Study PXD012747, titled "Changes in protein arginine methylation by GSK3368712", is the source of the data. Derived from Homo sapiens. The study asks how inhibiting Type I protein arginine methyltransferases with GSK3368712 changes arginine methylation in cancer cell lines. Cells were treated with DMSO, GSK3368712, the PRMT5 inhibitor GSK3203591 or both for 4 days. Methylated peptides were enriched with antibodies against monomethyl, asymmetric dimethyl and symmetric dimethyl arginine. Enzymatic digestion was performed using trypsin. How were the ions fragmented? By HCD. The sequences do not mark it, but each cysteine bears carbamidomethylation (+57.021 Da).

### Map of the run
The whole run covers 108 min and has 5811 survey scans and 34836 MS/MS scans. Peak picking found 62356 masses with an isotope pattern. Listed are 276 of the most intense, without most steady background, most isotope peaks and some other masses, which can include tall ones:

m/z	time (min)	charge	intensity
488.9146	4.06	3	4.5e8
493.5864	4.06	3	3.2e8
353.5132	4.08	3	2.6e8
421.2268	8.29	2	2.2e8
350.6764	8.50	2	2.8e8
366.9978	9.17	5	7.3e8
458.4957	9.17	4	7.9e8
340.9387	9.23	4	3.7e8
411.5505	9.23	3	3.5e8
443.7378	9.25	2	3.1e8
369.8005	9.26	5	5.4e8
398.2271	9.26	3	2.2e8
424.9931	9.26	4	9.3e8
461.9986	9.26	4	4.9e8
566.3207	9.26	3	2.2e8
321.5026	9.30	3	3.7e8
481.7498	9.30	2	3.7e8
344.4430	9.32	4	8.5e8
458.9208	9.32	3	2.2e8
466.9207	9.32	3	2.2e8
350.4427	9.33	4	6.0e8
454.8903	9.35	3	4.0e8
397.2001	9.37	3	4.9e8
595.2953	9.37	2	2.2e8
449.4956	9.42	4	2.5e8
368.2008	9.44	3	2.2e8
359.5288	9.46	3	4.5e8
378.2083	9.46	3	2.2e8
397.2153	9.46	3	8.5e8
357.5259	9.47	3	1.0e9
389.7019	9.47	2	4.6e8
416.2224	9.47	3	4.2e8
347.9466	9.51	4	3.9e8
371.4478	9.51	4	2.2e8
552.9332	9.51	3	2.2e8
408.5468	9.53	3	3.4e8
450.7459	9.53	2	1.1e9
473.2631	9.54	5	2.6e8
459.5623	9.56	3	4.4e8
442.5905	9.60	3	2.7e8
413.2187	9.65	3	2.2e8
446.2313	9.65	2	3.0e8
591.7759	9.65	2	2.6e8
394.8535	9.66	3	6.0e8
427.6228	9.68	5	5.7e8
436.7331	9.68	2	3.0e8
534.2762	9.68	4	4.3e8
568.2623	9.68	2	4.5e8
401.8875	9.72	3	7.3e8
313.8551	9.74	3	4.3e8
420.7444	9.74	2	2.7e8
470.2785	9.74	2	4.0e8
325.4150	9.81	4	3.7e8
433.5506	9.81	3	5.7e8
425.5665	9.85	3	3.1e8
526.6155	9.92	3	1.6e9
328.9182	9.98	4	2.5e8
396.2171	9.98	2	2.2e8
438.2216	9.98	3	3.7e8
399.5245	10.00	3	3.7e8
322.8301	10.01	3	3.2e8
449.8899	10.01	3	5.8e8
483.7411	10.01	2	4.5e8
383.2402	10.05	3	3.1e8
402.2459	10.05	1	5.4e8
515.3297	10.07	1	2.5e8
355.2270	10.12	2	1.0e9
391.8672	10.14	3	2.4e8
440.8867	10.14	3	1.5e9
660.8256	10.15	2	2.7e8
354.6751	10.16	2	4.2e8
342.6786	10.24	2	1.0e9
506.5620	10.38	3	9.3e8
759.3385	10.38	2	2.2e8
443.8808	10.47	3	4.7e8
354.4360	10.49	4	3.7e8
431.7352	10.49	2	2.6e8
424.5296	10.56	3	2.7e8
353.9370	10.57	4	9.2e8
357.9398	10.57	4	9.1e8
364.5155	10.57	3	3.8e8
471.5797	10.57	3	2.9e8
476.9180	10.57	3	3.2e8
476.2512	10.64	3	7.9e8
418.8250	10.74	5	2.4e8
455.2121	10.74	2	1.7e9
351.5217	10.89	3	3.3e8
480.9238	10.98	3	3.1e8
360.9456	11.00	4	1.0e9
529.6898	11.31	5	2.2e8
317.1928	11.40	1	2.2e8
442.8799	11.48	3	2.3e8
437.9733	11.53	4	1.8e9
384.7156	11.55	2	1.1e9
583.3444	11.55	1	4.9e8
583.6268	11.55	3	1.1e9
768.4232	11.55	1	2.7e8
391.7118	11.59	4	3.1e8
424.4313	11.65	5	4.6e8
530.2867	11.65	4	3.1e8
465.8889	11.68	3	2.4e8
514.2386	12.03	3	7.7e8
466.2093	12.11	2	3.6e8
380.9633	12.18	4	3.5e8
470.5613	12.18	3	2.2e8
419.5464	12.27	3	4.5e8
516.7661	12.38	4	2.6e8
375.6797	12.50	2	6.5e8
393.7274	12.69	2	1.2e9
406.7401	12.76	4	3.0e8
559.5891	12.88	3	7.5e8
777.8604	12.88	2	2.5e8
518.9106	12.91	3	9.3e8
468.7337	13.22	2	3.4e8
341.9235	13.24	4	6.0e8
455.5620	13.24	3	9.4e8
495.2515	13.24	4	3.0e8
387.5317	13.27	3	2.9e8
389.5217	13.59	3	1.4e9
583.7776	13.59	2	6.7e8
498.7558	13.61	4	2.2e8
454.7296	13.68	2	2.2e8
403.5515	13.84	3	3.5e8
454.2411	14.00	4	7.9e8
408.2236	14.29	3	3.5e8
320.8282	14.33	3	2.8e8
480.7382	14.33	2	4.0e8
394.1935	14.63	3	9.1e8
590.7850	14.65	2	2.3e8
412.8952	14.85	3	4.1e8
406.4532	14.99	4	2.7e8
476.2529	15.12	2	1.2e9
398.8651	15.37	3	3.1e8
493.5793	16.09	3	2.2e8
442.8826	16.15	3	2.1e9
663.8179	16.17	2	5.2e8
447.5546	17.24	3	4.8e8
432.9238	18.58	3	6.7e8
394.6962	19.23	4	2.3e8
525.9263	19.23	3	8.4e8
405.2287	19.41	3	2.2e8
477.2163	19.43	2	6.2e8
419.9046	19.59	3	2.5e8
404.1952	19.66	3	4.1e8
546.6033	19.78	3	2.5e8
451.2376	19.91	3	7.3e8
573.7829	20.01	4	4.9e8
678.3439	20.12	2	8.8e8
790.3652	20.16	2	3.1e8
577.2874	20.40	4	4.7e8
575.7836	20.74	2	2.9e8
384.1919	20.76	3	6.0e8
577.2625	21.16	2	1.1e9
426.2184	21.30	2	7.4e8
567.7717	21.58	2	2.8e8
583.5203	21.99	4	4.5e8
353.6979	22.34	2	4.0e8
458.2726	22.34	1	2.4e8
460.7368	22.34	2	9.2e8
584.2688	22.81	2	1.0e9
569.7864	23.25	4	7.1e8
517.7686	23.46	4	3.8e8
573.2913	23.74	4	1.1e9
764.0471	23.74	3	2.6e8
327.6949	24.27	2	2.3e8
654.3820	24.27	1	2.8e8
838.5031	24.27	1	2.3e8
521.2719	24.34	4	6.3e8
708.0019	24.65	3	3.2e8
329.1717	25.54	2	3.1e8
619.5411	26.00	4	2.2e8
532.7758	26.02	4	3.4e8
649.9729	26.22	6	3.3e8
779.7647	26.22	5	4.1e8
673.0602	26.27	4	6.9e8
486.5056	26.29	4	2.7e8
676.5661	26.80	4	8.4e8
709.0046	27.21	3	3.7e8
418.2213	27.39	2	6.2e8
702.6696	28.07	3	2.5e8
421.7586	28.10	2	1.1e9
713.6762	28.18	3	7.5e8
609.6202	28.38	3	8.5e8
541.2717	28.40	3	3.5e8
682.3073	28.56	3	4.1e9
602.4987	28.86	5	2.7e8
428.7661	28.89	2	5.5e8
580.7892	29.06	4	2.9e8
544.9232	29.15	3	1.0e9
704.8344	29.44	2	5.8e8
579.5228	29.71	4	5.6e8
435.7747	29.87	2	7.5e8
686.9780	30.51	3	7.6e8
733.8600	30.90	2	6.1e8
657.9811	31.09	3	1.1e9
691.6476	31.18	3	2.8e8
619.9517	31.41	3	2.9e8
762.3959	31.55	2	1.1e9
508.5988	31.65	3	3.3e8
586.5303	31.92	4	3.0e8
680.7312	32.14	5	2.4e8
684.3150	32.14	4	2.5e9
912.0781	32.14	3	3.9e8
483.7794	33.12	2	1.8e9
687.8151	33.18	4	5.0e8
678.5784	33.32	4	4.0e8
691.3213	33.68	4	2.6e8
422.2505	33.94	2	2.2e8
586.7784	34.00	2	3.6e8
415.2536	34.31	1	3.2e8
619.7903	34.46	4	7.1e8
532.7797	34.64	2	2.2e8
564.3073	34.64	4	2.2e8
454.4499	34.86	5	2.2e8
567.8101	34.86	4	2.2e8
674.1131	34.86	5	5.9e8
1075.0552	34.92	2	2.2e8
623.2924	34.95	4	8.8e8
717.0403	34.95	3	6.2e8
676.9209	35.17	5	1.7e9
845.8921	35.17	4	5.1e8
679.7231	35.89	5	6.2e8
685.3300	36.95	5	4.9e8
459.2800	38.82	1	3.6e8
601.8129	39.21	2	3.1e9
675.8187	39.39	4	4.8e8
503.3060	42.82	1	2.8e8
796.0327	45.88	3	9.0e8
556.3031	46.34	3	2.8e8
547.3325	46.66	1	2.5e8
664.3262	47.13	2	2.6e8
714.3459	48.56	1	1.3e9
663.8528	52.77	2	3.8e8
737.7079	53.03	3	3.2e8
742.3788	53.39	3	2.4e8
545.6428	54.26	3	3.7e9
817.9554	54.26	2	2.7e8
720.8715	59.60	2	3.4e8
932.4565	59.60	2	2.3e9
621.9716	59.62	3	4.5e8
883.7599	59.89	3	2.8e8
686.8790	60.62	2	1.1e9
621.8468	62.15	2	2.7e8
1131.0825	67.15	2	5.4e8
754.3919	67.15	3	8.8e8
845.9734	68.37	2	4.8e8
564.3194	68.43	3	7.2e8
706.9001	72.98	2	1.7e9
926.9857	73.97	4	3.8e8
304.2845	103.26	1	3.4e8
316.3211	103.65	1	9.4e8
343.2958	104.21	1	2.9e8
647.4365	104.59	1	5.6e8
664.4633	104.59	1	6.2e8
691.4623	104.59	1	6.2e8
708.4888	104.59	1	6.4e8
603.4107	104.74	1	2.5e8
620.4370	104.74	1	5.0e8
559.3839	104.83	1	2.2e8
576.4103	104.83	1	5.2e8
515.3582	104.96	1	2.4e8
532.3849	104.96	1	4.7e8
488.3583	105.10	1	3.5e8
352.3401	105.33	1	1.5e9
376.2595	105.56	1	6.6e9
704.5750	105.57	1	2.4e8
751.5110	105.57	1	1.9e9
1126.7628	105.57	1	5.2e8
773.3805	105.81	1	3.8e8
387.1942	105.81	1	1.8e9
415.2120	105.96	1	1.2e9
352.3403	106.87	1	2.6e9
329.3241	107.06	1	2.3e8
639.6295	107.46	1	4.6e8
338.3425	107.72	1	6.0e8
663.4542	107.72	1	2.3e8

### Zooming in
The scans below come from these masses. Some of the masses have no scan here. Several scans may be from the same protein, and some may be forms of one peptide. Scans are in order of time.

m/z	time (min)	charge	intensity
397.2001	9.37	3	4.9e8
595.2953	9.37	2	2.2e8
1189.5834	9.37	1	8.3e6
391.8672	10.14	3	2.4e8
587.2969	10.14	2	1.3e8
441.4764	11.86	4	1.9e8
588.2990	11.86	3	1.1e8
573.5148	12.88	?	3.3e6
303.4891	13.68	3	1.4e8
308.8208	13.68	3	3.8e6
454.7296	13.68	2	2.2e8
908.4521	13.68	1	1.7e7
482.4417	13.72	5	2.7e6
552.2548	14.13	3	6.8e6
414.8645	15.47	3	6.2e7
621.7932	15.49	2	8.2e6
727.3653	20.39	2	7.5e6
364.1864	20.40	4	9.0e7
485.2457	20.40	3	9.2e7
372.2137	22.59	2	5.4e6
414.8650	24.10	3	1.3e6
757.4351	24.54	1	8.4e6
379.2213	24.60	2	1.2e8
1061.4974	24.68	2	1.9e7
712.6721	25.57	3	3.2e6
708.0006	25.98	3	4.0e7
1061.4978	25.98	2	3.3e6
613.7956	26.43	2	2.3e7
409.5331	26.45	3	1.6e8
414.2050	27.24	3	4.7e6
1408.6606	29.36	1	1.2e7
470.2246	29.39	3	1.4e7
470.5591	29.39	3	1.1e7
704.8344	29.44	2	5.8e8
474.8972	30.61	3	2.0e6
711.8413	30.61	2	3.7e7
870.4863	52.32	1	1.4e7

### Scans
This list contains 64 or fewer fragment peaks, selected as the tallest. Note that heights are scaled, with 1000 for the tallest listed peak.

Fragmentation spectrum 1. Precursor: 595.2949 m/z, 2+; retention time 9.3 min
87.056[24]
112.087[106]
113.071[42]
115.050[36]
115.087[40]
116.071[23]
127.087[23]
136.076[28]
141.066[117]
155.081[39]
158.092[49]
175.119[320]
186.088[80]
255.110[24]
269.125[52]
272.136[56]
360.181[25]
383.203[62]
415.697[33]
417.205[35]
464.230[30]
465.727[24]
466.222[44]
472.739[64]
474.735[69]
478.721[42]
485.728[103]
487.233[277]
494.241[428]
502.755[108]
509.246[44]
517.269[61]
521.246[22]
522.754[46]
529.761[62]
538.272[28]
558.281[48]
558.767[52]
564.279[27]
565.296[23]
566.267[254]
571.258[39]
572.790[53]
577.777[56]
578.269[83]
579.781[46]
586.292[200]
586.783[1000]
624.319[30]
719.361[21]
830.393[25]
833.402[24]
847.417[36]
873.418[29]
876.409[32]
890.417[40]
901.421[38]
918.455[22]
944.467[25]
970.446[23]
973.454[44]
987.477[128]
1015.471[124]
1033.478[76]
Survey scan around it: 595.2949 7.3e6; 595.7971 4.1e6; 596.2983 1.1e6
Peptide call: GGAPGNR[Methyl]GGYNR [99%]
Source protein: Heterogeneous nuclear ribonucleoprotein U (HNRNPU, Q00839)
Matched peaks: 87.06 = a2; 112.09 = immonium R-NH3; 115.05 = b2; 127.09 = PG-CO internal; 136.08 = immonium Y; 155.08 = PG internal; 158.09 = a3; 175.12 = y1; 186.09 = b3; 269.13 = PGN internal; 272.14 = y2-NH3; 360.18 = y6-NH3^2+; 417.21 = y7-NH3^2+; 494.24 = y9-NH3^2+; 502.76 = y9^2+; 509.25 = y4; 529.76 = y10-NH3^2+; 538.27 = y10^2+; 566.27 = y5; 586.29 = parent-H2O^2+; 586.78 = parent-NH3^2+; 624.32 = b7; 719.36 = y6-NH3; 833.40 = y7-NH3; 890.42 = y8-NH3; 901.42 = b10; 987.48 = y9-NH3; 1015.47 = b11

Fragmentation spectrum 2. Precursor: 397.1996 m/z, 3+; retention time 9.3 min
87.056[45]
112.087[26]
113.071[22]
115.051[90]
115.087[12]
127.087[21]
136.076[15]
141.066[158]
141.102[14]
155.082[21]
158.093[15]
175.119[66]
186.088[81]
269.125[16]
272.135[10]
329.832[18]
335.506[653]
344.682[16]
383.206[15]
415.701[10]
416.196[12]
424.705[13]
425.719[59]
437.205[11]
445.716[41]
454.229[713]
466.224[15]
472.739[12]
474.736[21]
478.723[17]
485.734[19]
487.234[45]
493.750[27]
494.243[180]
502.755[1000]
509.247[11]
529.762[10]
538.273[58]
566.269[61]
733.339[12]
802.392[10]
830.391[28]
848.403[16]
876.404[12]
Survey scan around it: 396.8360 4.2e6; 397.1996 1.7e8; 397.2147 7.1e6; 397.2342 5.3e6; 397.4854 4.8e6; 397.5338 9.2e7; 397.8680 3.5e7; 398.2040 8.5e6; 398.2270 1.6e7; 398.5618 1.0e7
Same neutral mass as scan 1, at another charge and at about the same time. The peaks in common include scan 1's b2, b3, y1, y4, y5, y9^2+ and y10^2+.
Peptide call: GGAPGNR[Methyl]GGYNR [99%]
Source protein: Heterogeneous nuclear ribonucleoprotein U (HNRNPU, Q00839)
Matched peaks: 87.06 = a2; 112.09 = immonium R-NH3; 115.05 = b2; 127.09 = PG-CO internal; 136.08 = immonium Y; 155.08 = PG internal; 158.09 = a3; 175.12 = y1; 186.09 = b3; 269.13 = PGN internal; 272.14 = y2-NH3; 335.51 = y9^3+; 425.72 = y7^2+; 445.72 = y8-NH3^2+; 454.23 = y8^2+; 494.24 = y9-NH3^2+; 502.76 = y9^2+; 509.25 = y4; 529.76 = y10-NH3^2+; 538.27 = y10^2+; 566.27 = y5

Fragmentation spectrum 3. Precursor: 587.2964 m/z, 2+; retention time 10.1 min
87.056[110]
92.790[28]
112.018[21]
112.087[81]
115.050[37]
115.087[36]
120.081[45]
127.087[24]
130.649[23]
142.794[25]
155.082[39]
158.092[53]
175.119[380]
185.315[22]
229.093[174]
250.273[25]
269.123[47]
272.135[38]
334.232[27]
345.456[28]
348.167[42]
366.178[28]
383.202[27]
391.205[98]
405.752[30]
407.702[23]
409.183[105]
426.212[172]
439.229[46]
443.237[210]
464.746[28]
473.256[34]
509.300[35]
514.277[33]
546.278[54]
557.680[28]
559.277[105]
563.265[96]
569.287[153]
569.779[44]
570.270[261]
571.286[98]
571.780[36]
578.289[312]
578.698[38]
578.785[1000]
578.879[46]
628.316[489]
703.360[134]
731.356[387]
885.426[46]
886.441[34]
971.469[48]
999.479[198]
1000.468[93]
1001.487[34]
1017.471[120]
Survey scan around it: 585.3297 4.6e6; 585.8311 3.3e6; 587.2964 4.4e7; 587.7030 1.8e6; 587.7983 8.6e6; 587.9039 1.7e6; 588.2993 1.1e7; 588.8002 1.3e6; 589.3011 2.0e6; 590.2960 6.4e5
Peptide call: GGNFR[Methyl]GGAPGNR [99%]
Source protein: Heterogeneous nuclear ribonucleoprotein U (HNRNPU, Q00839)
Matched peaks: 87.06 = a2; 112.09 = immonium R-NH3; 115.05 = b2; 120.08 = immonium F; 127.09 = PG-CO internal; 155.08 = PG internal; 158.09 = y1-NH3; 175.12 = y1; 229.09 = b3; 269.12 = PGN internal; 272.14 = y2-NH3; 366.18 = b8^2+; 391.21 = y8-NH3^2+; 426.21 = y4-NH3; 443.24 = y4; 464.75 = y9-NH3^2+; 473.26 = y9^2+; 514.28 = y5; 546.28 = b5; 571.29 = y6; 578.29 = parent-H2O^2+; 578.79 = parent-NH3^2+; 628.32 = y7; 703.36 = a8; 731.36 = b8; 885.43 = b10; 999.48 = b11

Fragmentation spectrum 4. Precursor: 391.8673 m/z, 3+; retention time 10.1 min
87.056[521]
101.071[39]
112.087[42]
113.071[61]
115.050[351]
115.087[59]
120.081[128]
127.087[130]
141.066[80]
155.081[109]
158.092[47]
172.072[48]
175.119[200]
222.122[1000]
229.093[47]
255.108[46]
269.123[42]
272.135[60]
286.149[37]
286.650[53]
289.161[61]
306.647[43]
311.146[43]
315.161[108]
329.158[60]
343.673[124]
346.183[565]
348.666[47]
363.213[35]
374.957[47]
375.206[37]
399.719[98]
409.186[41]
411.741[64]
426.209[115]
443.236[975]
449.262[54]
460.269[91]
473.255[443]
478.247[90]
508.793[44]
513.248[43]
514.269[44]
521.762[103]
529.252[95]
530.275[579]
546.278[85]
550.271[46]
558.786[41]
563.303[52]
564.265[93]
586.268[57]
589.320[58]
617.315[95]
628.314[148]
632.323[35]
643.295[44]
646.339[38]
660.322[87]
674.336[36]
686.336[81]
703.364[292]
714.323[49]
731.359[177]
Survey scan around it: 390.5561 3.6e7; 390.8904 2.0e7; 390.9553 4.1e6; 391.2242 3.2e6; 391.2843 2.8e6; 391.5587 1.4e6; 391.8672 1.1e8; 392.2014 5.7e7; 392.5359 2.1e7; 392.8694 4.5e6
Same neutral mass as scan 3, in a different charge state and at about the same time. Recurring here: that scan's b3, b5, b8, y1, y4, y5, y7 and y9^2+.
Peptide call: GGNFR[Methyl]GGAPGNR [99%]
Source protein: Heterogeneous nuclear ribonucleoprotein U (HNRNPU, Q00839)
Matched peaks: 87.06 = a2; 112.09 = immonium R-NH3; 115.05 = b2; 120.08 = immonium F; 127.09 = PG-CO internal; 155.08 = PG internal; 158.09 = y1-NH3; 172.07 = GN internal; 175.12 = y1; 222.12 = y4^2+; 229.09 = b3; 269.12 = PGN internal; 272.14 = y2-NH3; 286.15 = y6^2+; 289.16 = y2; 329.16 = y3-NH3; 346.18 = y3; 399.72 = y8^2+; 426.21 = y4-NH3; 443.24 = y4; 473.26 = y9^2+; 514.27 = y5; 521.76 = y10-NH3^2+; 529.25 = b5-NH3; 530.28 = y10^2+; 546.28 = b5; 550.27 = y11-NH3^2+; 558.79 = y11^2+; 586.27 = b6-NH3; 628.31 = y7; 632.32 = a7; 643.30 = b7-NH3; 660.32 = b7; 703.36 = a8; 731.36 = b8

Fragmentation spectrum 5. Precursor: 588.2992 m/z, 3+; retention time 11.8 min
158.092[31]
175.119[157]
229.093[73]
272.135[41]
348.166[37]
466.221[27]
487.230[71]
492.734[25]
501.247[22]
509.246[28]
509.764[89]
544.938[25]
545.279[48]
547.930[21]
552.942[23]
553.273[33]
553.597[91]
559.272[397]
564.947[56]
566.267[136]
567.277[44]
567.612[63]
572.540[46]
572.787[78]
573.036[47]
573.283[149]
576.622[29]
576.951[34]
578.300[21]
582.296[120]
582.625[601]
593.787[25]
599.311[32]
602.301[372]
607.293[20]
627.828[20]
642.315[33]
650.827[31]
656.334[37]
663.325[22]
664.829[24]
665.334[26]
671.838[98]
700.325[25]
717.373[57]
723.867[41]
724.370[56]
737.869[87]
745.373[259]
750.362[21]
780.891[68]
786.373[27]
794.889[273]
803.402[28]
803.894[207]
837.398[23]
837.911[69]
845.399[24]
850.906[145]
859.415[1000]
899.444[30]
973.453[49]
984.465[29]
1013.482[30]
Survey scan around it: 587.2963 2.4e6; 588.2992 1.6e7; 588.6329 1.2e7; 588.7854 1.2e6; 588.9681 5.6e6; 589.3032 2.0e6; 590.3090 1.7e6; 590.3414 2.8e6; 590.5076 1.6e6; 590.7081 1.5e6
Against scan 2, the neutral mass is about 573.30 Da heavier. Recurring here: that scan's y1, y4 and y5.
Peptide call: GGNFR[Dimethyl]GGAPGNR[Dimethyl]GGYNR [85%]
Source protein: Heterogeneous nuclear ribonucleoprotein U (HNRNPU, Q00839)
Matched peaks: 158.09 = y1-NH3; 175.12 = y1; 229.09 = b3; 272.14 = y2-NH3; 501.25 = y9-NH3^2+; 509.25 = y4; 509.76 = y9^2+; 545.28 = y10^2+; 566.27 = y5; 582.30 = parent-H2O^3+; 582.63 = parent-NH3^3+; 593.79 = y12-NH3^2+; 599.31 = b12^2+; 602.30 = y12^2+; 627.83 = b13^2+; 656.33 = b14^2+; 717.37 = a8; 737.87 = b15^2+; 745.37 = b8; 786.37 = b16-NH3^2+; 794.89 = b16^2+; 899.44 = b10; 1013.48 = b11

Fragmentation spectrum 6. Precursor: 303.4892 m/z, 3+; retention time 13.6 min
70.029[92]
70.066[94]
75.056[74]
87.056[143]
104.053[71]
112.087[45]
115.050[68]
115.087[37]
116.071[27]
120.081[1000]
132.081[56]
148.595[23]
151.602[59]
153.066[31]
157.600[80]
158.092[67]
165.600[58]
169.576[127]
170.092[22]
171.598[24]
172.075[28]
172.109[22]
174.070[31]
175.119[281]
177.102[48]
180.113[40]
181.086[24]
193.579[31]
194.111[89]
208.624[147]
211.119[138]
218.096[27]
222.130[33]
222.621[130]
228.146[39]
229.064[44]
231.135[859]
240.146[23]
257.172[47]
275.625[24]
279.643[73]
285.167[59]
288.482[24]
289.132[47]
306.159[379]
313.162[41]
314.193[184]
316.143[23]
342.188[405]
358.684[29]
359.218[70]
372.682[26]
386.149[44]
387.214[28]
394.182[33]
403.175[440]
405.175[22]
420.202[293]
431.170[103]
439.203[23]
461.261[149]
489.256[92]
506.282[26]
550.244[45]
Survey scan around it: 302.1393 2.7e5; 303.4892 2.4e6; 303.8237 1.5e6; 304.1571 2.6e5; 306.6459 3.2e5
Peptide call: GR[Methyl]GGFNMR [99%]
Source protein: Heterogeneous nuclear ribonucleoprotein U (HNRNPU, Q00839)
Matched peaks: 87.06 = immonium N; 104.05 = immonium M; 112.09 = immonium R-NH3; 115.05 = GG internal; 120.08 = immonium F; 158.09 = y1-NH3; 171.60 = b4^2+; 175.12 = y1; 211.12 = b2-NH3; 228.15 = b2; 257.17 = a3; 275.63 = y4-NH3^2+; 285.17 = b3; 289.13 = y2-NH3; 306.16 = y2; 314.19 = a4; 342.19 = b4; 403.18 = y3-NH3; 420.20 = y3; 461.26 = a5; 489.26 = b5; 550.24 = y4-NH3

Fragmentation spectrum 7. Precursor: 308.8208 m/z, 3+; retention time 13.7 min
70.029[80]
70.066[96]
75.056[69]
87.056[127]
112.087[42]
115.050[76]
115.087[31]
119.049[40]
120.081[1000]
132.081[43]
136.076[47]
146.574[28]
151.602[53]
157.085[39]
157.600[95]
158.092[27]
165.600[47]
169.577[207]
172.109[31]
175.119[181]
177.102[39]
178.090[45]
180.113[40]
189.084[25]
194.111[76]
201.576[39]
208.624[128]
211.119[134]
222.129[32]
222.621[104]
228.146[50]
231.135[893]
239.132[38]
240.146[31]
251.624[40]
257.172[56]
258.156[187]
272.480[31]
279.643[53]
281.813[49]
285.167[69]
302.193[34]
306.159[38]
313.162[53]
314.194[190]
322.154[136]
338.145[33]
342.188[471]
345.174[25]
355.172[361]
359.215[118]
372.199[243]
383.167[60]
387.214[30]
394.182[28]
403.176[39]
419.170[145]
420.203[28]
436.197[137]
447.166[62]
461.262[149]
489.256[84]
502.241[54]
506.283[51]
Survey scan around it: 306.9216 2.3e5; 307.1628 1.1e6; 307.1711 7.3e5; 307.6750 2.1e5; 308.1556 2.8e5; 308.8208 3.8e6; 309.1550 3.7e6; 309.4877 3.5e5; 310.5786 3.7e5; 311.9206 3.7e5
Relative to scan 6, this peptide measures about 15.99 Da heavier. Recurring here: that scan's b2, b3, b4, b5 and y1. Moved by the same mass: that scan's y2 to 322.15, y3 to 436.20.
Peptide call: GR[Methyl]GGFNM[Oxidation]R [99%]
Source protein: Heterogeneous nuclear ribonucleoprotein U (HNRNPU, Q00839)
Matched peaks: 87.06 = immonium N; 112.09 = immonium R-NH3; 120.08 = immonium F; 158.09 = y1-NH3; 175.12 = y1; 211.12 = b2-NH3; 228.15 = b2; 257.17 = a3; 258.16 = y2-CH4SO; 285.17 = b3; 314.19 = a4; 322.15 = y2; 342.19 = b4; 372.20 = y3-CH4SO; 419.17 = y3-NH3; 436.20 = y3; 461.26 = a5; 489.26 = b5

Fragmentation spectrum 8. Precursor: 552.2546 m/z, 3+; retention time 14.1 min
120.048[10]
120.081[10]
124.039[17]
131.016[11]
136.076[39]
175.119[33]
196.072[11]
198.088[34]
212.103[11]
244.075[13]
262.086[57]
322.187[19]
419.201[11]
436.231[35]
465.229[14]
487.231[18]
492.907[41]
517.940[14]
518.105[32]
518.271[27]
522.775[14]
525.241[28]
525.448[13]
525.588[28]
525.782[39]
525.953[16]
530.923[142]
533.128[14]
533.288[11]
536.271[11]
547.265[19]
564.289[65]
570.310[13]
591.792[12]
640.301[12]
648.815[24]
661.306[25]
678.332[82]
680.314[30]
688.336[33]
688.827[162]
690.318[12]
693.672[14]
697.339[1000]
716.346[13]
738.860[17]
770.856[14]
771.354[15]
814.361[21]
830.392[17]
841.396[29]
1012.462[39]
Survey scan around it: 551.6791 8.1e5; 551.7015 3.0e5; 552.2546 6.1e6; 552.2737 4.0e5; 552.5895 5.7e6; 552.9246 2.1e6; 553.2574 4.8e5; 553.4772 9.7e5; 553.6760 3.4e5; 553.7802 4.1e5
Peptide call: GGM[Oxidation]PNR[Methyl]GNYNQNFR [99%]
Source protein: Heterogeneous nuclear ribonucleoprotein U (HNRNPU, Q00839)
Matched peaks: 120.08 = immonium F; 136.08 = immonium Y; 175.12 = y1; 198.09 = b3-CH4SO; 212.10 = PN internal; 244.08 = b3-H2O; 262.09 = b3; 322.19 = y2; 419.20 = y3-NH3; 436.23 = y3; 465.23 = y11^3+; 530.92 = parent-CH4SO^3+; 547.27 = y4-NH3; 564.29 = y4; 591.79 = y9^2+; 640.30 = y10-NH3^2+; 648.82 = y10^2+; 661.31 = y5-NH3; 678.33 = y5; 688.83 = y11-NH3^2+; 697.34 = y11^2+; 716.35 = PNR[Methyl]GNY internal; 738.86 = y12-CH4SO^2+; 770.86 = y12^2+; 771.35 = y12^2+ 13C; 814.36 = b8; 841.40 = y6; 1012.46 = y8

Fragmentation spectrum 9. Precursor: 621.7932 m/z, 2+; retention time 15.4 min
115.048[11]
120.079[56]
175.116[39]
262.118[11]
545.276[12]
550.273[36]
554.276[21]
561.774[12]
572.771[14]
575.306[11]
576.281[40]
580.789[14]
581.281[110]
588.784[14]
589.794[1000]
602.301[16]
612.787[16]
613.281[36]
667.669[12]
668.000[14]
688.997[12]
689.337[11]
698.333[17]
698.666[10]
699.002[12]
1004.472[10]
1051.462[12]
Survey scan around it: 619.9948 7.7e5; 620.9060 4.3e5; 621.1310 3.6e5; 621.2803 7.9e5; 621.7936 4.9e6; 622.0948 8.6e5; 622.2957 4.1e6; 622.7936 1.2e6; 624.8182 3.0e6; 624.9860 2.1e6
Peptide call: GGFNM[Oxidation]R[Methyl]GGNFR [90%]
Source protein: Heterogeneous nuclear ribonucleoprotein U (HNRNPU, Q00839)
Matched peaks: 115.05 = b2; 120.08 = immonium F; 175.12 = y1; 262.12 = b3; 550.27 = y5; 589.79 = parent-CH4SO^2+; 612.79 = parent-H2O^2+; 613.28 = parent-NH3^2+; 1004.47 = b10-CH4SO; 1051.46 = b10-NH3

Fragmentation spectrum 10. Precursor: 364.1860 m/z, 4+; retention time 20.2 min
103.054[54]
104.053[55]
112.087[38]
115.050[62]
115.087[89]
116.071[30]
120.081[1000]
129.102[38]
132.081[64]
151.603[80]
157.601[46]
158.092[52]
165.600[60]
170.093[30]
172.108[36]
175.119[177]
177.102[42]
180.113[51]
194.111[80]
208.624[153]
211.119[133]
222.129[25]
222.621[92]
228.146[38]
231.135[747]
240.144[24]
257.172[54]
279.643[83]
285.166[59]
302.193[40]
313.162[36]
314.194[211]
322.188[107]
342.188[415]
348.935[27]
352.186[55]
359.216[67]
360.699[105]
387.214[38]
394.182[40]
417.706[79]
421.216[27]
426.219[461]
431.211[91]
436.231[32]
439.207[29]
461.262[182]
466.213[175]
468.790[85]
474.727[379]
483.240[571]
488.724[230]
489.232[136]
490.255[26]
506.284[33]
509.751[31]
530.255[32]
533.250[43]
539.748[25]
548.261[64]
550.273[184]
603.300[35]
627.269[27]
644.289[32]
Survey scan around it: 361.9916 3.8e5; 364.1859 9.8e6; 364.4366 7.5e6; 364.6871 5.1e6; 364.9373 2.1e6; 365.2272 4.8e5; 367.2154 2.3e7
Compared with scan 6, the neutral mass is about 545.27 Da heavier. Recurring here: scan 6's b2, b3, b4 and y1.
Peptide call: GR[Methyl]GGFNMR[Methyl]GGNFR [90%]
Source protein: Heterogeneous nuclear ribonucleoprotein U (HNRNPU, Q00839)
Matched peaks: 104.05 = immonium M; 112.09 = immonium R-NH3; 115.05 = GG internal; 120.08 = immonium F; 158.09 = y1-NH3; 175.12 = y1; 211.12 = b2-NH3; 228.15 = b2; 257.17 = a3; 285.17 = b3; 314.19 = a4; 322.19 = y2; 342.19 = b4; 352.19 = y6-NH3^2+; 360.70 = y6^2+; 417.71 = y7-NH3^2+; 426.22 = y7^2+; 436.23 = y3; 474.73 = y8-NH3^2+; 483.24 = y8^2+; 509.75 = b10^2+; 533.25 = y5-NH3; 548.26 = y9-NH3^2+; 550.27 = y5; 603.30 = b6

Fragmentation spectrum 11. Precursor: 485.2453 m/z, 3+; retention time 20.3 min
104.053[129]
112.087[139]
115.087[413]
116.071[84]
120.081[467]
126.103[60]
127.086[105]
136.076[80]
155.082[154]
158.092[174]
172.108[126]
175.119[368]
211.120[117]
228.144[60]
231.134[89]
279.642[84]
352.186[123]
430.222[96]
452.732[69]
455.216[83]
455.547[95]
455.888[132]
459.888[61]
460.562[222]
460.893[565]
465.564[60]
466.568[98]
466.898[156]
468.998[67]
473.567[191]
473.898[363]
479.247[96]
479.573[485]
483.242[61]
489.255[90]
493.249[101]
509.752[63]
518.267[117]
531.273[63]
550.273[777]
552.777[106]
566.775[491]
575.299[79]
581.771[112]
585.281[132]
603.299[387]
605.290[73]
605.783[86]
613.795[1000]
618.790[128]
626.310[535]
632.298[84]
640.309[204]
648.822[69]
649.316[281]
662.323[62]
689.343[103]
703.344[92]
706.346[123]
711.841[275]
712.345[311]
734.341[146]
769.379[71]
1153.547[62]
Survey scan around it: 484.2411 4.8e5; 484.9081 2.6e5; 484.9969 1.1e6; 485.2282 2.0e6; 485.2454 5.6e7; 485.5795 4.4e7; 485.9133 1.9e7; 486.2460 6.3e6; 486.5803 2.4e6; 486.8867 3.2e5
The same neutral mass as scan 10, at another charge and at about the same time. The peaks in common include that scan's b2, b6, b10^2+, y1, y5 and y8^2+.
Peptide call: GR[Methyl]GGFNMR[Methyl]GGNFR [90%]
Source protein: Heterogeneous nuclear ribonucleoprotein U (HNRNPU, Q00839)
Matched peaks: 104.05 = immonium M; 112.09 = immonium R-NH3; 120.08 = immonium F; 158.09 = y1-NH3; 175.12 = y1; 211.12 = b2-NH3; 228.14 = b2; 352.19 = y6-NH3^2+; 452.73 = b8^2+; 479.25 = parent-H2O^3+; 479.57 = parent-NH3^3+; 483.24 = y8^2+; 489.26 = b5; 493.25 = y4; 509.75 = b10^2+; 550.27 = y5; 566.78 = b11^2+; 585.28 = y10^2+; 603.30 = b6; 605.29 = y11-NH3^2+; 613.80 = y11^2+; 640.31 = b12^2+; 706.35 = a7; 734.34 = b7

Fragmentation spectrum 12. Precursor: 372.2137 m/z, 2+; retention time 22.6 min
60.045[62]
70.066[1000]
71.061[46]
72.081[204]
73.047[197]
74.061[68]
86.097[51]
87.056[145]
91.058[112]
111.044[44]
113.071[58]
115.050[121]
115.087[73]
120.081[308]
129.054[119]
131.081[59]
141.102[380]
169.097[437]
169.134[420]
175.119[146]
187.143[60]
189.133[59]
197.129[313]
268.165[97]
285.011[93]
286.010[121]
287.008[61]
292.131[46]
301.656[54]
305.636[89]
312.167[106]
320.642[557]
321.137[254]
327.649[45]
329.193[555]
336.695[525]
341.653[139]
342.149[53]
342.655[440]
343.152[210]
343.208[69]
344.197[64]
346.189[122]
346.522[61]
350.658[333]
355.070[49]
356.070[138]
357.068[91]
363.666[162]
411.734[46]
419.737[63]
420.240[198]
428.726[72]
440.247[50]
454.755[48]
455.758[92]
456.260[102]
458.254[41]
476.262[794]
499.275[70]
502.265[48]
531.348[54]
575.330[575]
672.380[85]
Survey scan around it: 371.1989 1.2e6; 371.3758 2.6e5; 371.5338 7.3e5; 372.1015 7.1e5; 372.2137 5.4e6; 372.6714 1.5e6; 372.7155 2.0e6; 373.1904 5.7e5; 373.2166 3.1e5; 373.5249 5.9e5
Peptide call: APVFPGR [98%]
Source protein: Heterogeneous nuclear ribonucleoprotein U (HNRNPU, Q00839)
Matched peaks: 70.07 = immonium P; 72.08 = immonium V; 120.08 = immonium F; 141.10 = a2; 169.10 = b2; 169.13 = PV-CO internal; 175.12 = y1; 197.13 = PV internal; 268.17 = b3; 312.17 = y3-NH3; 329.19 = y3; 336.70 = y6^2+; 344.20 = PVF internal; 458.25 = y4-H2O; 476.26 = y4; 575.33 = y5; 672.38 = y6

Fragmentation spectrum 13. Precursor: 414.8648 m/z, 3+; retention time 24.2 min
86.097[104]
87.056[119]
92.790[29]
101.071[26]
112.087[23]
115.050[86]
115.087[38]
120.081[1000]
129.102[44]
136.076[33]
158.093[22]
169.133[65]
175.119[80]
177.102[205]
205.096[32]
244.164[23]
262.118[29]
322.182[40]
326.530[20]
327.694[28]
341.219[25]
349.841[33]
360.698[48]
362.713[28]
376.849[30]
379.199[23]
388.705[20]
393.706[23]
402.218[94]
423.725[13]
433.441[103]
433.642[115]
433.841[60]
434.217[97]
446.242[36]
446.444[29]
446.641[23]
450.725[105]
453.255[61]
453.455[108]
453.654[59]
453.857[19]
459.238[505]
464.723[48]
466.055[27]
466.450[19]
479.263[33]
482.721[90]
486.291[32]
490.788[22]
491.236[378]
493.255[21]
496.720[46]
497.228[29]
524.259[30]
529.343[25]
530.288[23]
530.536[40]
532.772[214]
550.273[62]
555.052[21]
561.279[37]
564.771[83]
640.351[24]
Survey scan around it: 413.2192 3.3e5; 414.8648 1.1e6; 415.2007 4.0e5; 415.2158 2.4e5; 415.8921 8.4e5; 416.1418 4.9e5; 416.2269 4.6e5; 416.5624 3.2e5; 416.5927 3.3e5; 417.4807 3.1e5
The same neutral mass as scan 9, at another charge, but 9 min later. Shared peaks include scan 9's b2, b3, y1 and y5.
Peptide call: GGFNM[Oxidation]R[Methyl]GGNFR [99%]
Source protein: Heterogeneous nuclear ribonucleoprotein U (HNRNPU, Q00839)
Matched peaks: 87.06 = a2; 112.09 = immonium R-NH3; 115.05 = b2; 120.08 = immonium F; 158.09 = y1-NH3; 175.12 = y1; 177.10 = GF-CO internal; 205.10 = GF internal; 262.12 = b3; 360.70 = y6^2+; 376.85 = y9^3+; 402.22 = y7-CH4SO^2+; 434.22 = y7^2+; 459.24 = y8-CH4SO^2+; 482.72 = y8-NH3^2+; 491.24 = y8^2+; 493.26 = y4; 532.77 = y9-CH4SO^2+; 550.27 = y5; 564.77 = y9^2+

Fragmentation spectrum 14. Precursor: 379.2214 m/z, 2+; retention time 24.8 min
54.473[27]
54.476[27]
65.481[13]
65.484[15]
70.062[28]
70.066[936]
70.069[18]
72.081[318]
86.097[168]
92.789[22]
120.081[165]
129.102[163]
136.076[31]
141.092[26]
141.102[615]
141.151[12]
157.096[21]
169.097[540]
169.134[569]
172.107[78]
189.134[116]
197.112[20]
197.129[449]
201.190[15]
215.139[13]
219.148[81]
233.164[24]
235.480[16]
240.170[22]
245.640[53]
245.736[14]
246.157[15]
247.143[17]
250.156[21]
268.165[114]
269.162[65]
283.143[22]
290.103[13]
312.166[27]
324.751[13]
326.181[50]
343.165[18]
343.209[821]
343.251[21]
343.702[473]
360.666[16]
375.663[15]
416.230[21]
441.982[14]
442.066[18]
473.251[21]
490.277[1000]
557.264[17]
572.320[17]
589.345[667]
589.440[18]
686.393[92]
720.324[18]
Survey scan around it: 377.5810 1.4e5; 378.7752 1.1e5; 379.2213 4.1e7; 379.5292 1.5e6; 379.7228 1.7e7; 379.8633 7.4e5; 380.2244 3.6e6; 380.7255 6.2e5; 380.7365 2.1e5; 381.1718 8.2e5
Relative to scan 12, the neutral mass is about 14.02 Da heavier. Shared peaks include that scan's b2 and b3. Shifted by that mass: that scan's y1 to 189.13, y3 to 343.21, y4 to 490.28, y5 to 589.35, y6 to 686.39.
Peptide call: APVFPGR[Methyl] [99%]
Source protein: Heterogeneous nuclear ribonucleoprotein U (HNRNPU, Q00839)
Matched peaks: 70.07 = immonium P; 72.08 = immonium V; 120.08 = immonium F; 141.10 = a2; 169.10 = b2; 169.13 = PV-CO internal; 172.11 = y1-NH3; 189.13 = y1; 197.13 = PV internal; 219.15 = VF-CO internal; 240.17 = a3; 245.64 = y4^2+; 246.16 = y2; 247.14 = VF internal; 250.16 = b3-H2O; 268.17 = b3; 326.18 = y3-NH3; 343.21 = y3; 343.70 = y6^2+; 473.25 = y4-NH3; 490.28 = y4; 572.32 = y5-NH3; 589.35 = y5; 686.39 = y6

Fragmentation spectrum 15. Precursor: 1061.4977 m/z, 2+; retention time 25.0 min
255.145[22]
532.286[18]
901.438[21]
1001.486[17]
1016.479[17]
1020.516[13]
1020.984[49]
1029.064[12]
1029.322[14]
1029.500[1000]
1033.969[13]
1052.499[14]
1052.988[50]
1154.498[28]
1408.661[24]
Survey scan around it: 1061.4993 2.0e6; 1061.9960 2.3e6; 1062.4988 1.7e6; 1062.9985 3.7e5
Peptide call: GNM[Oxidation]PQR[Methyl]GGGGGGSGGIGYPYPR [60%]
Source protein: Heterogeneous nuclear ribonucleoprotein U (HNRNPU, Q00839), if the peptide is right
Matched peaks: 255.15 = y2-NH3; 532.29 = y4; 1029.50 = parent-CH4SO^2+; 1052.50 = parent-H2O^2+; 1052.99 = parent-NH3^2+; 1408.66 = y16

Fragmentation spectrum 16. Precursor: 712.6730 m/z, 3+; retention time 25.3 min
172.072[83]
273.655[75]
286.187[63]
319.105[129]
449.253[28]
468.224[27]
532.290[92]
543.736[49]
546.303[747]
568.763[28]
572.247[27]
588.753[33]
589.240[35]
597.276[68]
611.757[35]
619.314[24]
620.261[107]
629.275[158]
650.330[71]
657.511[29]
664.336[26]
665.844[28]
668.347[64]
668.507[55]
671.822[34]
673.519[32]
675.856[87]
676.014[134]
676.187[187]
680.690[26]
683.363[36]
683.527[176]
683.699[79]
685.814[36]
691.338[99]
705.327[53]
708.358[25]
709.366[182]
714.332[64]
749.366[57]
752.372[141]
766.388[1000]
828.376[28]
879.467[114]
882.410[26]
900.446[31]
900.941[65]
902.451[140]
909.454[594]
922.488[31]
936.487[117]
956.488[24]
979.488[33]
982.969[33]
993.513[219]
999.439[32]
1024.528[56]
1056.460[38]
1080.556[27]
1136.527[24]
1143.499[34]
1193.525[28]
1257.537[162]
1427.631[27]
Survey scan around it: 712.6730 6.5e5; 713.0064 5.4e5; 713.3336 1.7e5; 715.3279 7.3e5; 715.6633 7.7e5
Peptide call: GNM[Oxidation]PQR[Methyl]GGGGGGSGGIGYPYPR[Methyl] [85%]
Source protein: Heterogeneous nuclear ribonucleoprotein U (HNRNPU, Q00839)
Matched peaks: 172.07 = b2; 273.66 = y4^2+; 286.19 = y2; 319.11 = b3; 449.25 = y3; 546.30 = y4; 572.25 = b13^2+; 620.26 = b15-H2O^2+; 629.28 = b15^2+; 685.81 = b16^2+; 691.34 = parent-CH4SO^3+; 705.33 = b17-H2O^2+; 709.37 = y5; 714.33 = b6; 749.37 = y6-NH3; 766.39 = y6; 828.38 = b8; 879.47 = y7; 900.45 = y19-H2O^2+; 900.94 = y19-NH3^2+; 909.45 = y19^2+; 936.49 = y8; 982.97 = y20^2+; 993.51 = y9; 999.44 = b11; 1056.46 = b12; 1080.56 = y10; 1143.50 = b13; 1257.54 = b15; 1427.63 = b17

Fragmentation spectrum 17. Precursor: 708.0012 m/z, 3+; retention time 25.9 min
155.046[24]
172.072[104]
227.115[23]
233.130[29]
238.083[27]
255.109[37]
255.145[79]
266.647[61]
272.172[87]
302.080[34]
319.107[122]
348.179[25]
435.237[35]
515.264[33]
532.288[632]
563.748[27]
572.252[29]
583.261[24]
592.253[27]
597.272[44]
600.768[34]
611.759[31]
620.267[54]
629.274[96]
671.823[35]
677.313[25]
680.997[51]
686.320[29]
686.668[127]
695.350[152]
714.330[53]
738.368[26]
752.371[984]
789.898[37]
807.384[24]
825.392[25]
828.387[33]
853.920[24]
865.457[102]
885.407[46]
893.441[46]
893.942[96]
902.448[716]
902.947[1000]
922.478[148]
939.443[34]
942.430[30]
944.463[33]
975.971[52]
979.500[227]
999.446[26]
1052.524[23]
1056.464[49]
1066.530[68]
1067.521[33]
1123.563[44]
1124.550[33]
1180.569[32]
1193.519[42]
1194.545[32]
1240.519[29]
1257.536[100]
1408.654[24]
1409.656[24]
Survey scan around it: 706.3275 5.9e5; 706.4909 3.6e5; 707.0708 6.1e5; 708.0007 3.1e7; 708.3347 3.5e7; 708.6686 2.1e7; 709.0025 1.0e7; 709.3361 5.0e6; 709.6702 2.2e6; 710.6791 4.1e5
Against scan 16, the neutral mass is about 14.02 Da lighter. Recurring here: scan 16's b2, b3, b6, b11, b12, b13^2+, b15 and b15^2+. Shifted by that mass, divided by the ion's charge: scan 16's y2 to 272.17, y3 to 435.24, y4 to 532.29, y4^2+ to 266.65, y5 to 695.35.
Peptide call: GNM[Oxidation]PQR[Methyl]GGGGGGSGGIGYPYPR [99%]
Source protein: Heterogeneous nuclear ribonucleoprotein U (HNRNPU, Q00839)
Matched peaks: 155.05 = b2-NH3; 172.07 = b2; 255.11 = b3-CH4SO; 255.15 = y2-NH3; 266.65 = y4^2+; 272.17 = y2; 302.08 = b3-NH3; 319.11 = b3; 348.18 = y5^2+; 435.24 = y3; 515.26 = y4-NH3; 532.29 = y4; 572.25 = b13^2+; 592.25 = b14-NH3^2+; 600.77 = b14^2+; 620.27 = b15-H2O^2+; 629.27 = b15^2+; 686.67 = parent-CH4SO^3+; 695.35 = y5; 714.33 = b6; 752.37 = y6; 789.90 = y17^2+; 853.92 = y18^2+; 865.46 = y7; 885.41 = b9; 893.44 = y19-H2O^2+; 893.94 = y19-NH3^2+; 902.45 = y19^2+; 902.95 = y19^2+ 13C; 922.48 = y8; 942.43 = b10; 975.97 = y20^2+; 979.50 = y9; 999.45 = b11; 1056.46 = b12; 1066.53 = y10; 1180.57 = y12; 1240.52 = b15-NH3; 1257.54 = b15; 1408.65 = y16; 1409.66 = y16 13C

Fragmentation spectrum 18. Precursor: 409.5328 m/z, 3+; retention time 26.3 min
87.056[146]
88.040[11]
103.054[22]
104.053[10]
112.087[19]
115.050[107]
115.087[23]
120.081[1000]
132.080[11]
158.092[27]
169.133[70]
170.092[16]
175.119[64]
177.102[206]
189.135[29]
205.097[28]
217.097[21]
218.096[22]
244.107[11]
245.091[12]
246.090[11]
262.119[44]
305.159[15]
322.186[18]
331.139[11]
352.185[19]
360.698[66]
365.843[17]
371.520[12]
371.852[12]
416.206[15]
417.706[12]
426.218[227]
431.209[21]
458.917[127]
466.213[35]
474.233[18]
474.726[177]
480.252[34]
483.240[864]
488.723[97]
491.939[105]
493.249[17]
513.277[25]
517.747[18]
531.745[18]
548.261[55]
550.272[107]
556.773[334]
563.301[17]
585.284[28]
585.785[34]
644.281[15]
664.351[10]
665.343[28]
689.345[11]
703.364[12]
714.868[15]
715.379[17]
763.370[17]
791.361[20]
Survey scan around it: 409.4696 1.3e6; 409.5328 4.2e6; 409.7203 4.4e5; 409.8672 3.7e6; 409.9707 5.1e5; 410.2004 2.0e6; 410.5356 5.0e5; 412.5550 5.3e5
Relative to scan 9, the neutral mass is about 16.00 Da lighter. Recurring here: that scan's b2, b3, y1 and y5.
Peptide call: GGFNMR[Methyl]GGNFR [99%]
Source protein: Heterogeneous nuclear ribonucleoprotein U (HNRNPU, Q00839)
Matched peaks: 87.06 = a2; 104.05 = immonium M; 112.09 = immonium R-NH3; 115.05 = b2; 120.08 = immonium F; 158.09 = y1-NH3; 175.12 = y1; 177.10 = GF-CO internal; 205.10 = GF internal; 218.10 = NM-CO internal; 244.11 = b3-H2O; 246.09 = NM internal; 262.12 = b3; 305.16 = y2-NH3; 322.19 = y2; 352.19 = y6-NH3^2+; 360.70 = y6^2+; 371.52 = y9^3+; 371.85 = y9^3+ 13C; 416.21 = NMR[Methyl] internal; 417.71 = y7-NH3^2+; 426.22 = y7^2+; 474.73 = y8-NH3^2+; 483.24 = y8^2+; 493.25 = y4; 548.26 = y9-NH3^2+; 550.27 = y5; 556.77 = y9^2+; 585.28 = y10^2+; 585.79 = y10^2+ 13C; 703.36 = y6-NH3; 763.37 = a8; 791.36 = b8

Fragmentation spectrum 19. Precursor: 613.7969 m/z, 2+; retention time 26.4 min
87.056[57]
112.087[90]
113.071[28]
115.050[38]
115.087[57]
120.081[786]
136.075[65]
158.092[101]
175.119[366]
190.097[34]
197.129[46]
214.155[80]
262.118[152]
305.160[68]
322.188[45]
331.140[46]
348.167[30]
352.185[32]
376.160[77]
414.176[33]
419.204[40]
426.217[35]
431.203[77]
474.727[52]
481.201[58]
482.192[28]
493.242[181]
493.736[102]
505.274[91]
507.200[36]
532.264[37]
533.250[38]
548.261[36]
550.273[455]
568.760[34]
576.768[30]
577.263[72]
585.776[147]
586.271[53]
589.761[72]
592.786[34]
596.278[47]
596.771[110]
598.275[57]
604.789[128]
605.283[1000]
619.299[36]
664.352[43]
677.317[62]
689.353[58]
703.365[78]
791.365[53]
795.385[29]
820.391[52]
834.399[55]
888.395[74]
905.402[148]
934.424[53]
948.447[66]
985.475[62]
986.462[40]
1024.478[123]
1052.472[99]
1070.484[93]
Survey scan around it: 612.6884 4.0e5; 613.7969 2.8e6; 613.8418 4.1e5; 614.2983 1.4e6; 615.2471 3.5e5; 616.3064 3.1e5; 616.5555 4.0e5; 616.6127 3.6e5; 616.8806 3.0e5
The same neutral mass as scan 18, in a different charge state and at about the same time. The peaks in common include that scan's b2, b3, b8, y1, y2, y5 and y7^2+.
Peptide call: GGFNMR[Methyl]GGNFR [99%]
Source protein: Heterogeneous nuclear ribonucleoprotein U (HNRNPU, Q00839)
Matched peaks: 87.06 = a2; 112.09 = immonium R-NH3; 115.05 = b2; 120.08 = immonium F; 158.09 = y1-NH3; 175.12 = y1; 262.12 = b3; 305.16 = y2-NH3; 322.19 = y2; 348.17 = a4; 352.19 = y6-NH3^2+; 376.16 = b4; 419.20 = y3-NH3; 426.22 = y7^2+; 474.73 = y8-NH3^2+; 507.20 = b5; 533.25 = y5-NH3; 548.26 = y9-NH3^2+; 550.27 = y5; 576.77 = y10-NH3^2+; 604.79 = parent-H2O^2+; 605.28 = parent-NH3^2+; 677.32 = b6; 703.37 = y6-NH3; 791.37 = b8; 834.40 = y7-NH3; 905.40 = b9; 948.45 = y8-NH3; 1024.48 = a10; 1052.47 = b10

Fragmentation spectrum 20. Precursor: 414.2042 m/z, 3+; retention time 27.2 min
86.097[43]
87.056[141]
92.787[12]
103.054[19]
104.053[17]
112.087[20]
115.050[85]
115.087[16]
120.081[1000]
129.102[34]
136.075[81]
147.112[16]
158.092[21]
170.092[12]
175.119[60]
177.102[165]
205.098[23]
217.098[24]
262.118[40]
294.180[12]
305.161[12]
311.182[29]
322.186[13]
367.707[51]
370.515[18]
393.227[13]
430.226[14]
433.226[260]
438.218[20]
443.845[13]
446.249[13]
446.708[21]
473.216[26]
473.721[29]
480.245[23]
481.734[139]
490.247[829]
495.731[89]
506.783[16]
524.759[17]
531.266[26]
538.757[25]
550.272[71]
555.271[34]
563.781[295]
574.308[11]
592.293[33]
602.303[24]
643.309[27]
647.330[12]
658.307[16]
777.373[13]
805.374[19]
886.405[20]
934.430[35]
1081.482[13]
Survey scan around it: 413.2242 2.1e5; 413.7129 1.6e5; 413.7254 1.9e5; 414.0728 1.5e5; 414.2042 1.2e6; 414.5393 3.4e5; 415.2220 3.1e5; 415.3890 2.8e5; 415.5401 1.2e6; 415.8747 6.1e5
Compared with scan 19, the neutral mass is about 14.01 Da heavier. Recurring here: scan 19's b2, b3, y1, y2 and y5. Moved by the same mass, divided by the ion's charge: that scan's b8 to 805.37, y7^2+ to 433.23.
Peptide call: GGFNMR[Dimethyl]GGNFR [90%]
Source protein: Heterogeneous nuclear ribonucleoprotein U (HNRNPU, Q00839)
Matched peaks: 87.06 = a2; 104.05 = immonium M; 112.09 = immonium R-NH3; 115.05 = b2; 120.08 = immonium F; 158.09 = y1-NH3; 175.12 = y1; 177.10 = GF-CO internal; 205.10 = GF internal; 262.12 = b3; 305.16 = y2-NH3; 322.19 = y2; 367.71 = y6^2+; 433.23 = y7^2+; 481.73 = y8-NH3^2+; 490.25 = y8^2+; 550.27 = y5; 555.27 = y9-NH3^2+; 563.78 = y9^2+; 592.29 = y10^2+; 805.37 = b8

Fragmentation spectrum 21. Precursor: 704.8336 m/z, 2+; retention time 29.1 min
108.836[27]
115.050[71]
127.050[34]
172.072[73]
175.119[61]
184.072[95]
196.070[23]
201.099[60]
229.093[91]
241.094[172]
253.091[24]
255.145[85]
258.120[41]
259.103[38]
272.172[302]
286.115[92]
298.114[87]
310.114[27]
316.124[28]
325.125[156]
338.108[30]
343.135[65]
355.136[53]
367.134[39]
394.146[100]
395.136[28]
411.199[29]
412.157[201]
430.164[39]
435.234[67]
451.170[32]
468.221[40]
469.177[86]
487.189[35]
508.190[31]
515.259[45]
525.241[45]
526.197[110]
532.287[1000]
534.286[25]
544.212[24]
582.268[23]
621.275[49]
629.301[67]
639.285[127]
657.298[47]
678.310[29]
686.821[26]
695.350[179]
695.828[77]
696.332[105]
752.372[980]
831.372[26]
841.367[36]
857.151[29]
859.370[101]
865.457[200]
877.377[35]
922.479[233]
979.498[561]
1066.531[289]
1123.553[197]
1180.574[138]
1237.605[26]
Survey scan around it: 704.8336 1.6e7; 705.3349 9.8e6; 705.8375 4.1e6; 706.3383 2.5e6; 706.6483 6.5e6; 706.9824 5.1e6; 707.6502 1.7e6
Relative to scan 17, the neutral mass is about 713.33 Da lighter. Recurring here: that scan's y4, y5, y6, y7, y8, y9, y10 and y12. Moved by the same mass: that scan's b9 to 172.07 (b3 here), b10 to 229.09 (b4 here), b11 to 286.12 (b5 here), b12 to 343.14 (b6 here), b15 to 544.21 (b9 here).
Peptide call: GGGGGGSGGIGYPYPR [99%]
Source protein: Heterogeneous nuclear ribonucleoprotein U (HNRNPU, Q00839)
Matched peaks: 115.05 = b2; 172.07 = b3; 175.12 = y1; 201.10 = a4; 229.09 = b4; 255.15 = y2-NH3; 258.12 = a5; 259.10 = GGGS internal; 272.17 = y2; 286.12 = b5; 325.13 = b6-H2O; 343.14 = b6; 412.16 = b7-H2O; 430.16 = b7; 435.23 = y3; 469.18 = b8-H2O; 487.19 = b8; 515.26 = y4-NH3; 526.20 = b9-H2O; 532.29 = y4; 544.21 = b9; 629.30 = a10; 639.29 = b10-H2O; 657.30 = b10; 695.35 = y5; 695.83 = parent-H2O^2+; 696.33 = parent-H2O^2+ 13C; 752.37 = y6; 859.37 = b12-H2O; 865.46 = y7; 877.38 = b12; 922.48 = y8; 979.50 = y9; 1066.53 = y10; 1123.55 = y11; 1180.57 = y12; 1237.61 = y13

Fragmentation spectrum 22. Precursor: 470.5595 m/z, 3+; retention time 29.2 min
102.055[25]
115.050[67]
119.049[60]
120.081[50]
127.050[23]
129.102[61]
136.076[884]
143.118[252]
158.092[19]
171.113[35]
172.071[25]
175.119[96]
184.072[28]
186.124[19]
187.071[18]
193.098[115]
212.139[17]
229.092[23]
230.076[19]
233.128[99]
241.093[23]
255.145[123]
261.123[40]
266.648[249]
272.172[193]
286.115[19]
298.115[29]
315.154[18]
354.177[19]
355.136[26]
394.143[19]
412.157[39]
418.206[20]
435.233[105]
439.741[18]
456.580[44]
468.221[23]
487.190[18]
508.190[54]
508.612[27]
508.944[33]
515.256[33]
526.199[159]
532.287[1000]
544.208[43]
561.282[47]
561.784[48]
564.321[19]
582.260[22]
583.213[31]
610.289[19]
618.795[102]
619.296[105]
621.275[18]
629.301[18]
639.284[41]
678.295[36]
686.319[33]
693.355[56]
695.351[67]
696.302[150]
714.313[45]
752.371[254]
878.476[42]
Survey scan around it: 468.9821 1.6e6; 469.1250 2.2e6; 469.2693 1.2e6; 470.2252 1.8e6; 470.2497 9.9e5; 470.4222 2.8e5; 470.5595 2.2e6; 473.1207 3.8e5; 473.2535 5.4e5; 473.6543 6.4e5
Peptide call: GGGGGGSGGIGYPYPR selected as M+1 [99%]
Source protein: Heterogeneous nuclear ribonucleoprotein U (HNRNPU, Q00839)
Matched peaks: 115.05 = b2; 136.08 = immonium Y; 143.12 = GI-CO internal; 158.09 = y1-NH3; 171.11 = GI internal; 172.07 = b3; 175.12 = y1; 229.09 = b4; 233.13 = YP-CO internal; 255.15 = y2-NH3; 261.12 = YP internal; 266.65 = y4^2+; 272.17 = y2; 286.12 = b5; 412.16 = b7-H2O; 418.21 = y3-NH3; 435.23 = y3; 487.19 = b8; 515.26 = y4-NH3; 526.20 = b9-H2O; 532.29 = y4; 544.21 = b9; 610.29 = y13-H2O^2+; 619.30 = y13^2+; 639.28 = b10-H2O; 686.32 = a11; 695.35 = y5; 696.30 = b11-H2O; 714.31 = b11; 752.37 = y6

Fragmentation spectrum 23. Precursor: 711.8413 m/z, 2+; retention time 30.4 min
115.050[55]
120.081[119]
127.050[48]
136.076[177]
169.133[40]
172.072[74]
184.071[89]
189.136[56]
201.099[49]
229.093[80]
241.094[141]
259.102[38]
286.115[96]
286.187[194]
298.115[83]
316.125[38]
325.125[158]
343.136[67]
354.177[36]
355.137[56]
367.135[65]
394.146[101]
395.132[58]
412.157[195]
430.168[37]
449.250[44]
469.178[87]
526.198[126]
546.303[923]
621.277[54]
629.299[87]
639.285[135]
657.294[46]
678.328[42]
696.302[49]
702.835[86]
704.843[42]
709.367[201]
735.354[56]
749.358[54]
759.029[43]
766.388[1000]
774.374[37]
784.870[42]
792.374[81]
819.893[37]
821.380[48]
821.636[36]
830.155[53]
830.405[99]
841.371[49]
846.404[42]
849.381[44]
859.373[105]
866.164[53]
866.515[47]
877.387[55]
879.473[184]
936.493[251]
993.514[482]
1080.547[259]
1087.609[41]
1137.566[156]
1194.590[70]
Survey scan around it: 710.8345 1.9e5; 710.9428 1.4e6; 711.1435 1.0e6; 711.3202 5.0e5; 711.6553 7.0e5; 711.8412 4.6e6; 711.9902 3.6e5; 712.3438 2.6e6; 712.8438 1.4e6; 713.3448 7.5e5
Relative to scan 21, this peptide measures about 14.02 Da heavier. The peaks in common include that scan's b2, b3, b4, b5, b6, b7, b10 and b12. Moved by the same mass: scan 21's y1 to 189.14, y2 to 286.19, y3 to 449.25, y4 to 546.30, y5 to 709.37.
Peptide call: GGGGGGSGGIGYPYPR[Methyl] [99%]
Source protein: Heterogeneous nuclear ribonucleoprotein U (HNRNPU, Q00839)
Matched peaks: 115.05 = b2; 136.08 = immonium Y; 172.07 = b3; 189.14 = y1; 201.10 = a4; 229.09 = b4; 259.10 = GGGS internal; 286.12 = b5; 286.19 = y2; 325.13 = b6-H2O; 343.14 = b6; 412.16 = b7-H2O; 430.17 = b7; 449.25 = y3; 469.18 = b8-H2O; 526.20 = b9-H2O; 546.30 = y4; 629.30 = a10; 639.29 = b10-H2O; 657.29 = b10; 696.30 = b11-H2O; 702.84 = parent-H2O^2+; 709.37 = y5; 749.36 = y6-NH3; 766.39 = y6; 849.38 = a12; 859.37 = b12-H2O; 877.39 = b12; 879.47 = y7; 936.49 = y8; 993.51 = y9; 1080.55 = y10; 1137.57 = y11; 1194.59 = y12

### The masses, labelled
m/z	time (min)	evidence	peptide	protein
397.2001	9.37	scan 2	GGAPGNR[Methyl]GGYNR	HNRNPU
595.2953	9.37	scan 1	GGAPGNR[Methyl]GGYNR	HNRNPU
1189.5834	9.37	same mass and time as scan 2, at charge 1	GGAPGNR[Methyl]GGYNR	HNRNPU
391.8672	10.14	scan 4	GGNFR[Methyl]GGAPGNR	HNRNPU
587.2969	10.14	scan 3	GGNFR[Methyl]GGAPGNR	HNRNPU
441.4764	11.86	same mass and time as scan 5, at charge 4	GGNFR[Dimethyl]GGAPGNR[Dimethyl]GGYNR	HNRNPU
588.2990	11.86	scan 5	GGNFR[Dimethyl]GGAPGNR[Dimethyl]GGYNR	HNRNPU
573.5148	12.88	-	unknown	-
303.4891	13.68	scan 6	GR[Methyl]GGFNMR	HNRNPU
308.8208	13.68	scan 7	GR[Methyl]GGFNM[Oxidation]R	HNRNPU
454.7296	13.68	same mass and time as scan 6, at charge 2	GR[Methyl]GGFNMR	HNRNPU
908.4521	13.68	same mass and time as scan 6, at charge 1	GR[Methyl]GGFNMR	HNRNPU
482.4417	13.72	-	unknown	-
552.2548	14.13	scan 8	GGM[Oxidation]PNR[Methyl]GNYNQNFR	HNRNPU
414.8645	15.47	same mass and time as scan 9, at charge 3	GGFNM[Oxidation]R[Methyl]GGNFR	HNRNPU
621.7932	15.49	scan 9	GGFNM[Oxidation]R[Methyl]GGNFR	HNRNPU
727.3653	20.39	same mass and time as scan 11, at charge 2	GR[Methyl]GGFNMR[Methyl]GGNFR	HNRNPU
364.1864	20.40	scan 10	GR[Methyl]GGFNMR[Methyl]GGNFR	HNRNPU
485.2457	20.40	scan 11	GR[Methyl]GGFNMR[Methyl]GGNFR	HNRNPU
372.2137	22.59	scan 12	APVFPGR	HNRNPU
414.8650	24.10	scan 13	GGFNM[Oxidation]R[Methyl]GGNFR	HNRNPU
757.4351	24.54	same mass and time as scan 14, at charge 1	APVFPGR[Methyl]	HNRNPU
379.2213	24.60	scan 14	APVFPGR[Methyl]	HNRNPU
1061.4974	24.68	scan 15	GNM[Oxidation]PQR[Methyl]GGGGGGSGGIGYPYPR (uncertain)	HNRNPU, if the peptide is right
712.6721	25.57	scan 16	GNM[Oxidation]PQR[Methyl]GGGGGGSGGIGYPYPR[Methyl]	HNRNPU
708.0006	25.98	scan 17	GNM[Oxidation]PQR[Methyl]GGGGGGSGGIGYPYPR	HNRNPU
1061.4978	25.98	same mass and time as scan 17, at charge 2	GNM[Oxidation]PQR[Methyl]GGGGGGSGGIGYPYPR	HNRNPU
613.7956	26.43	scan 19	GGFNMR[Methyl]GGNFR	HNRNPU
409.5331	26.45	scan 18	GGFNMR[Methyl]GGNFR	HNRNPU
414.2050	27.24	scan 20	GGFNMR[Dimethyl]GGNFR	HNRNPU
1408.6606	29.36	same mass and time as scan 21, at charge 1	GGGGGGSGGIGYPYPR	HNRNPU
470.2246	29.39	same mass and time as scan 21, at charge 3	GGGGGGSGGIGYPYPR	HNRNPU
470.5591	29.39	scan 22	GGGGGGSGGIGYPYPR selected as M+1	HNRNPU
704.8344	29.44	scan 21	GGGGGGSGGIGYPYPR	HNRNPU
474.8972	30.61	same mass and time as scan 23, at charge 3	GGGGGGSGGIGYPYPR[Methyl]	HNRNPU
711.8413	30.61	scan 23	GGGGGGSGGIGYPYPR[Methyl]	HNRNPU
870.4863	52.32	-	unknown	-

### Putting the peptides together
- Scans 1, 2, 3, 4, 5, 6, 7, 8, 9, 10, 11, 12, 13, 14, 16, 17, 18, 19, 20, 21, 22 and 23: 10 peptides of Heterogeneous nuclear ribonucleoprotein U (HNRNPU, Q00839). These scans cover residues 708-732, 734-762 and 774-787 of its 825 residues. Scan 15 may belong here too.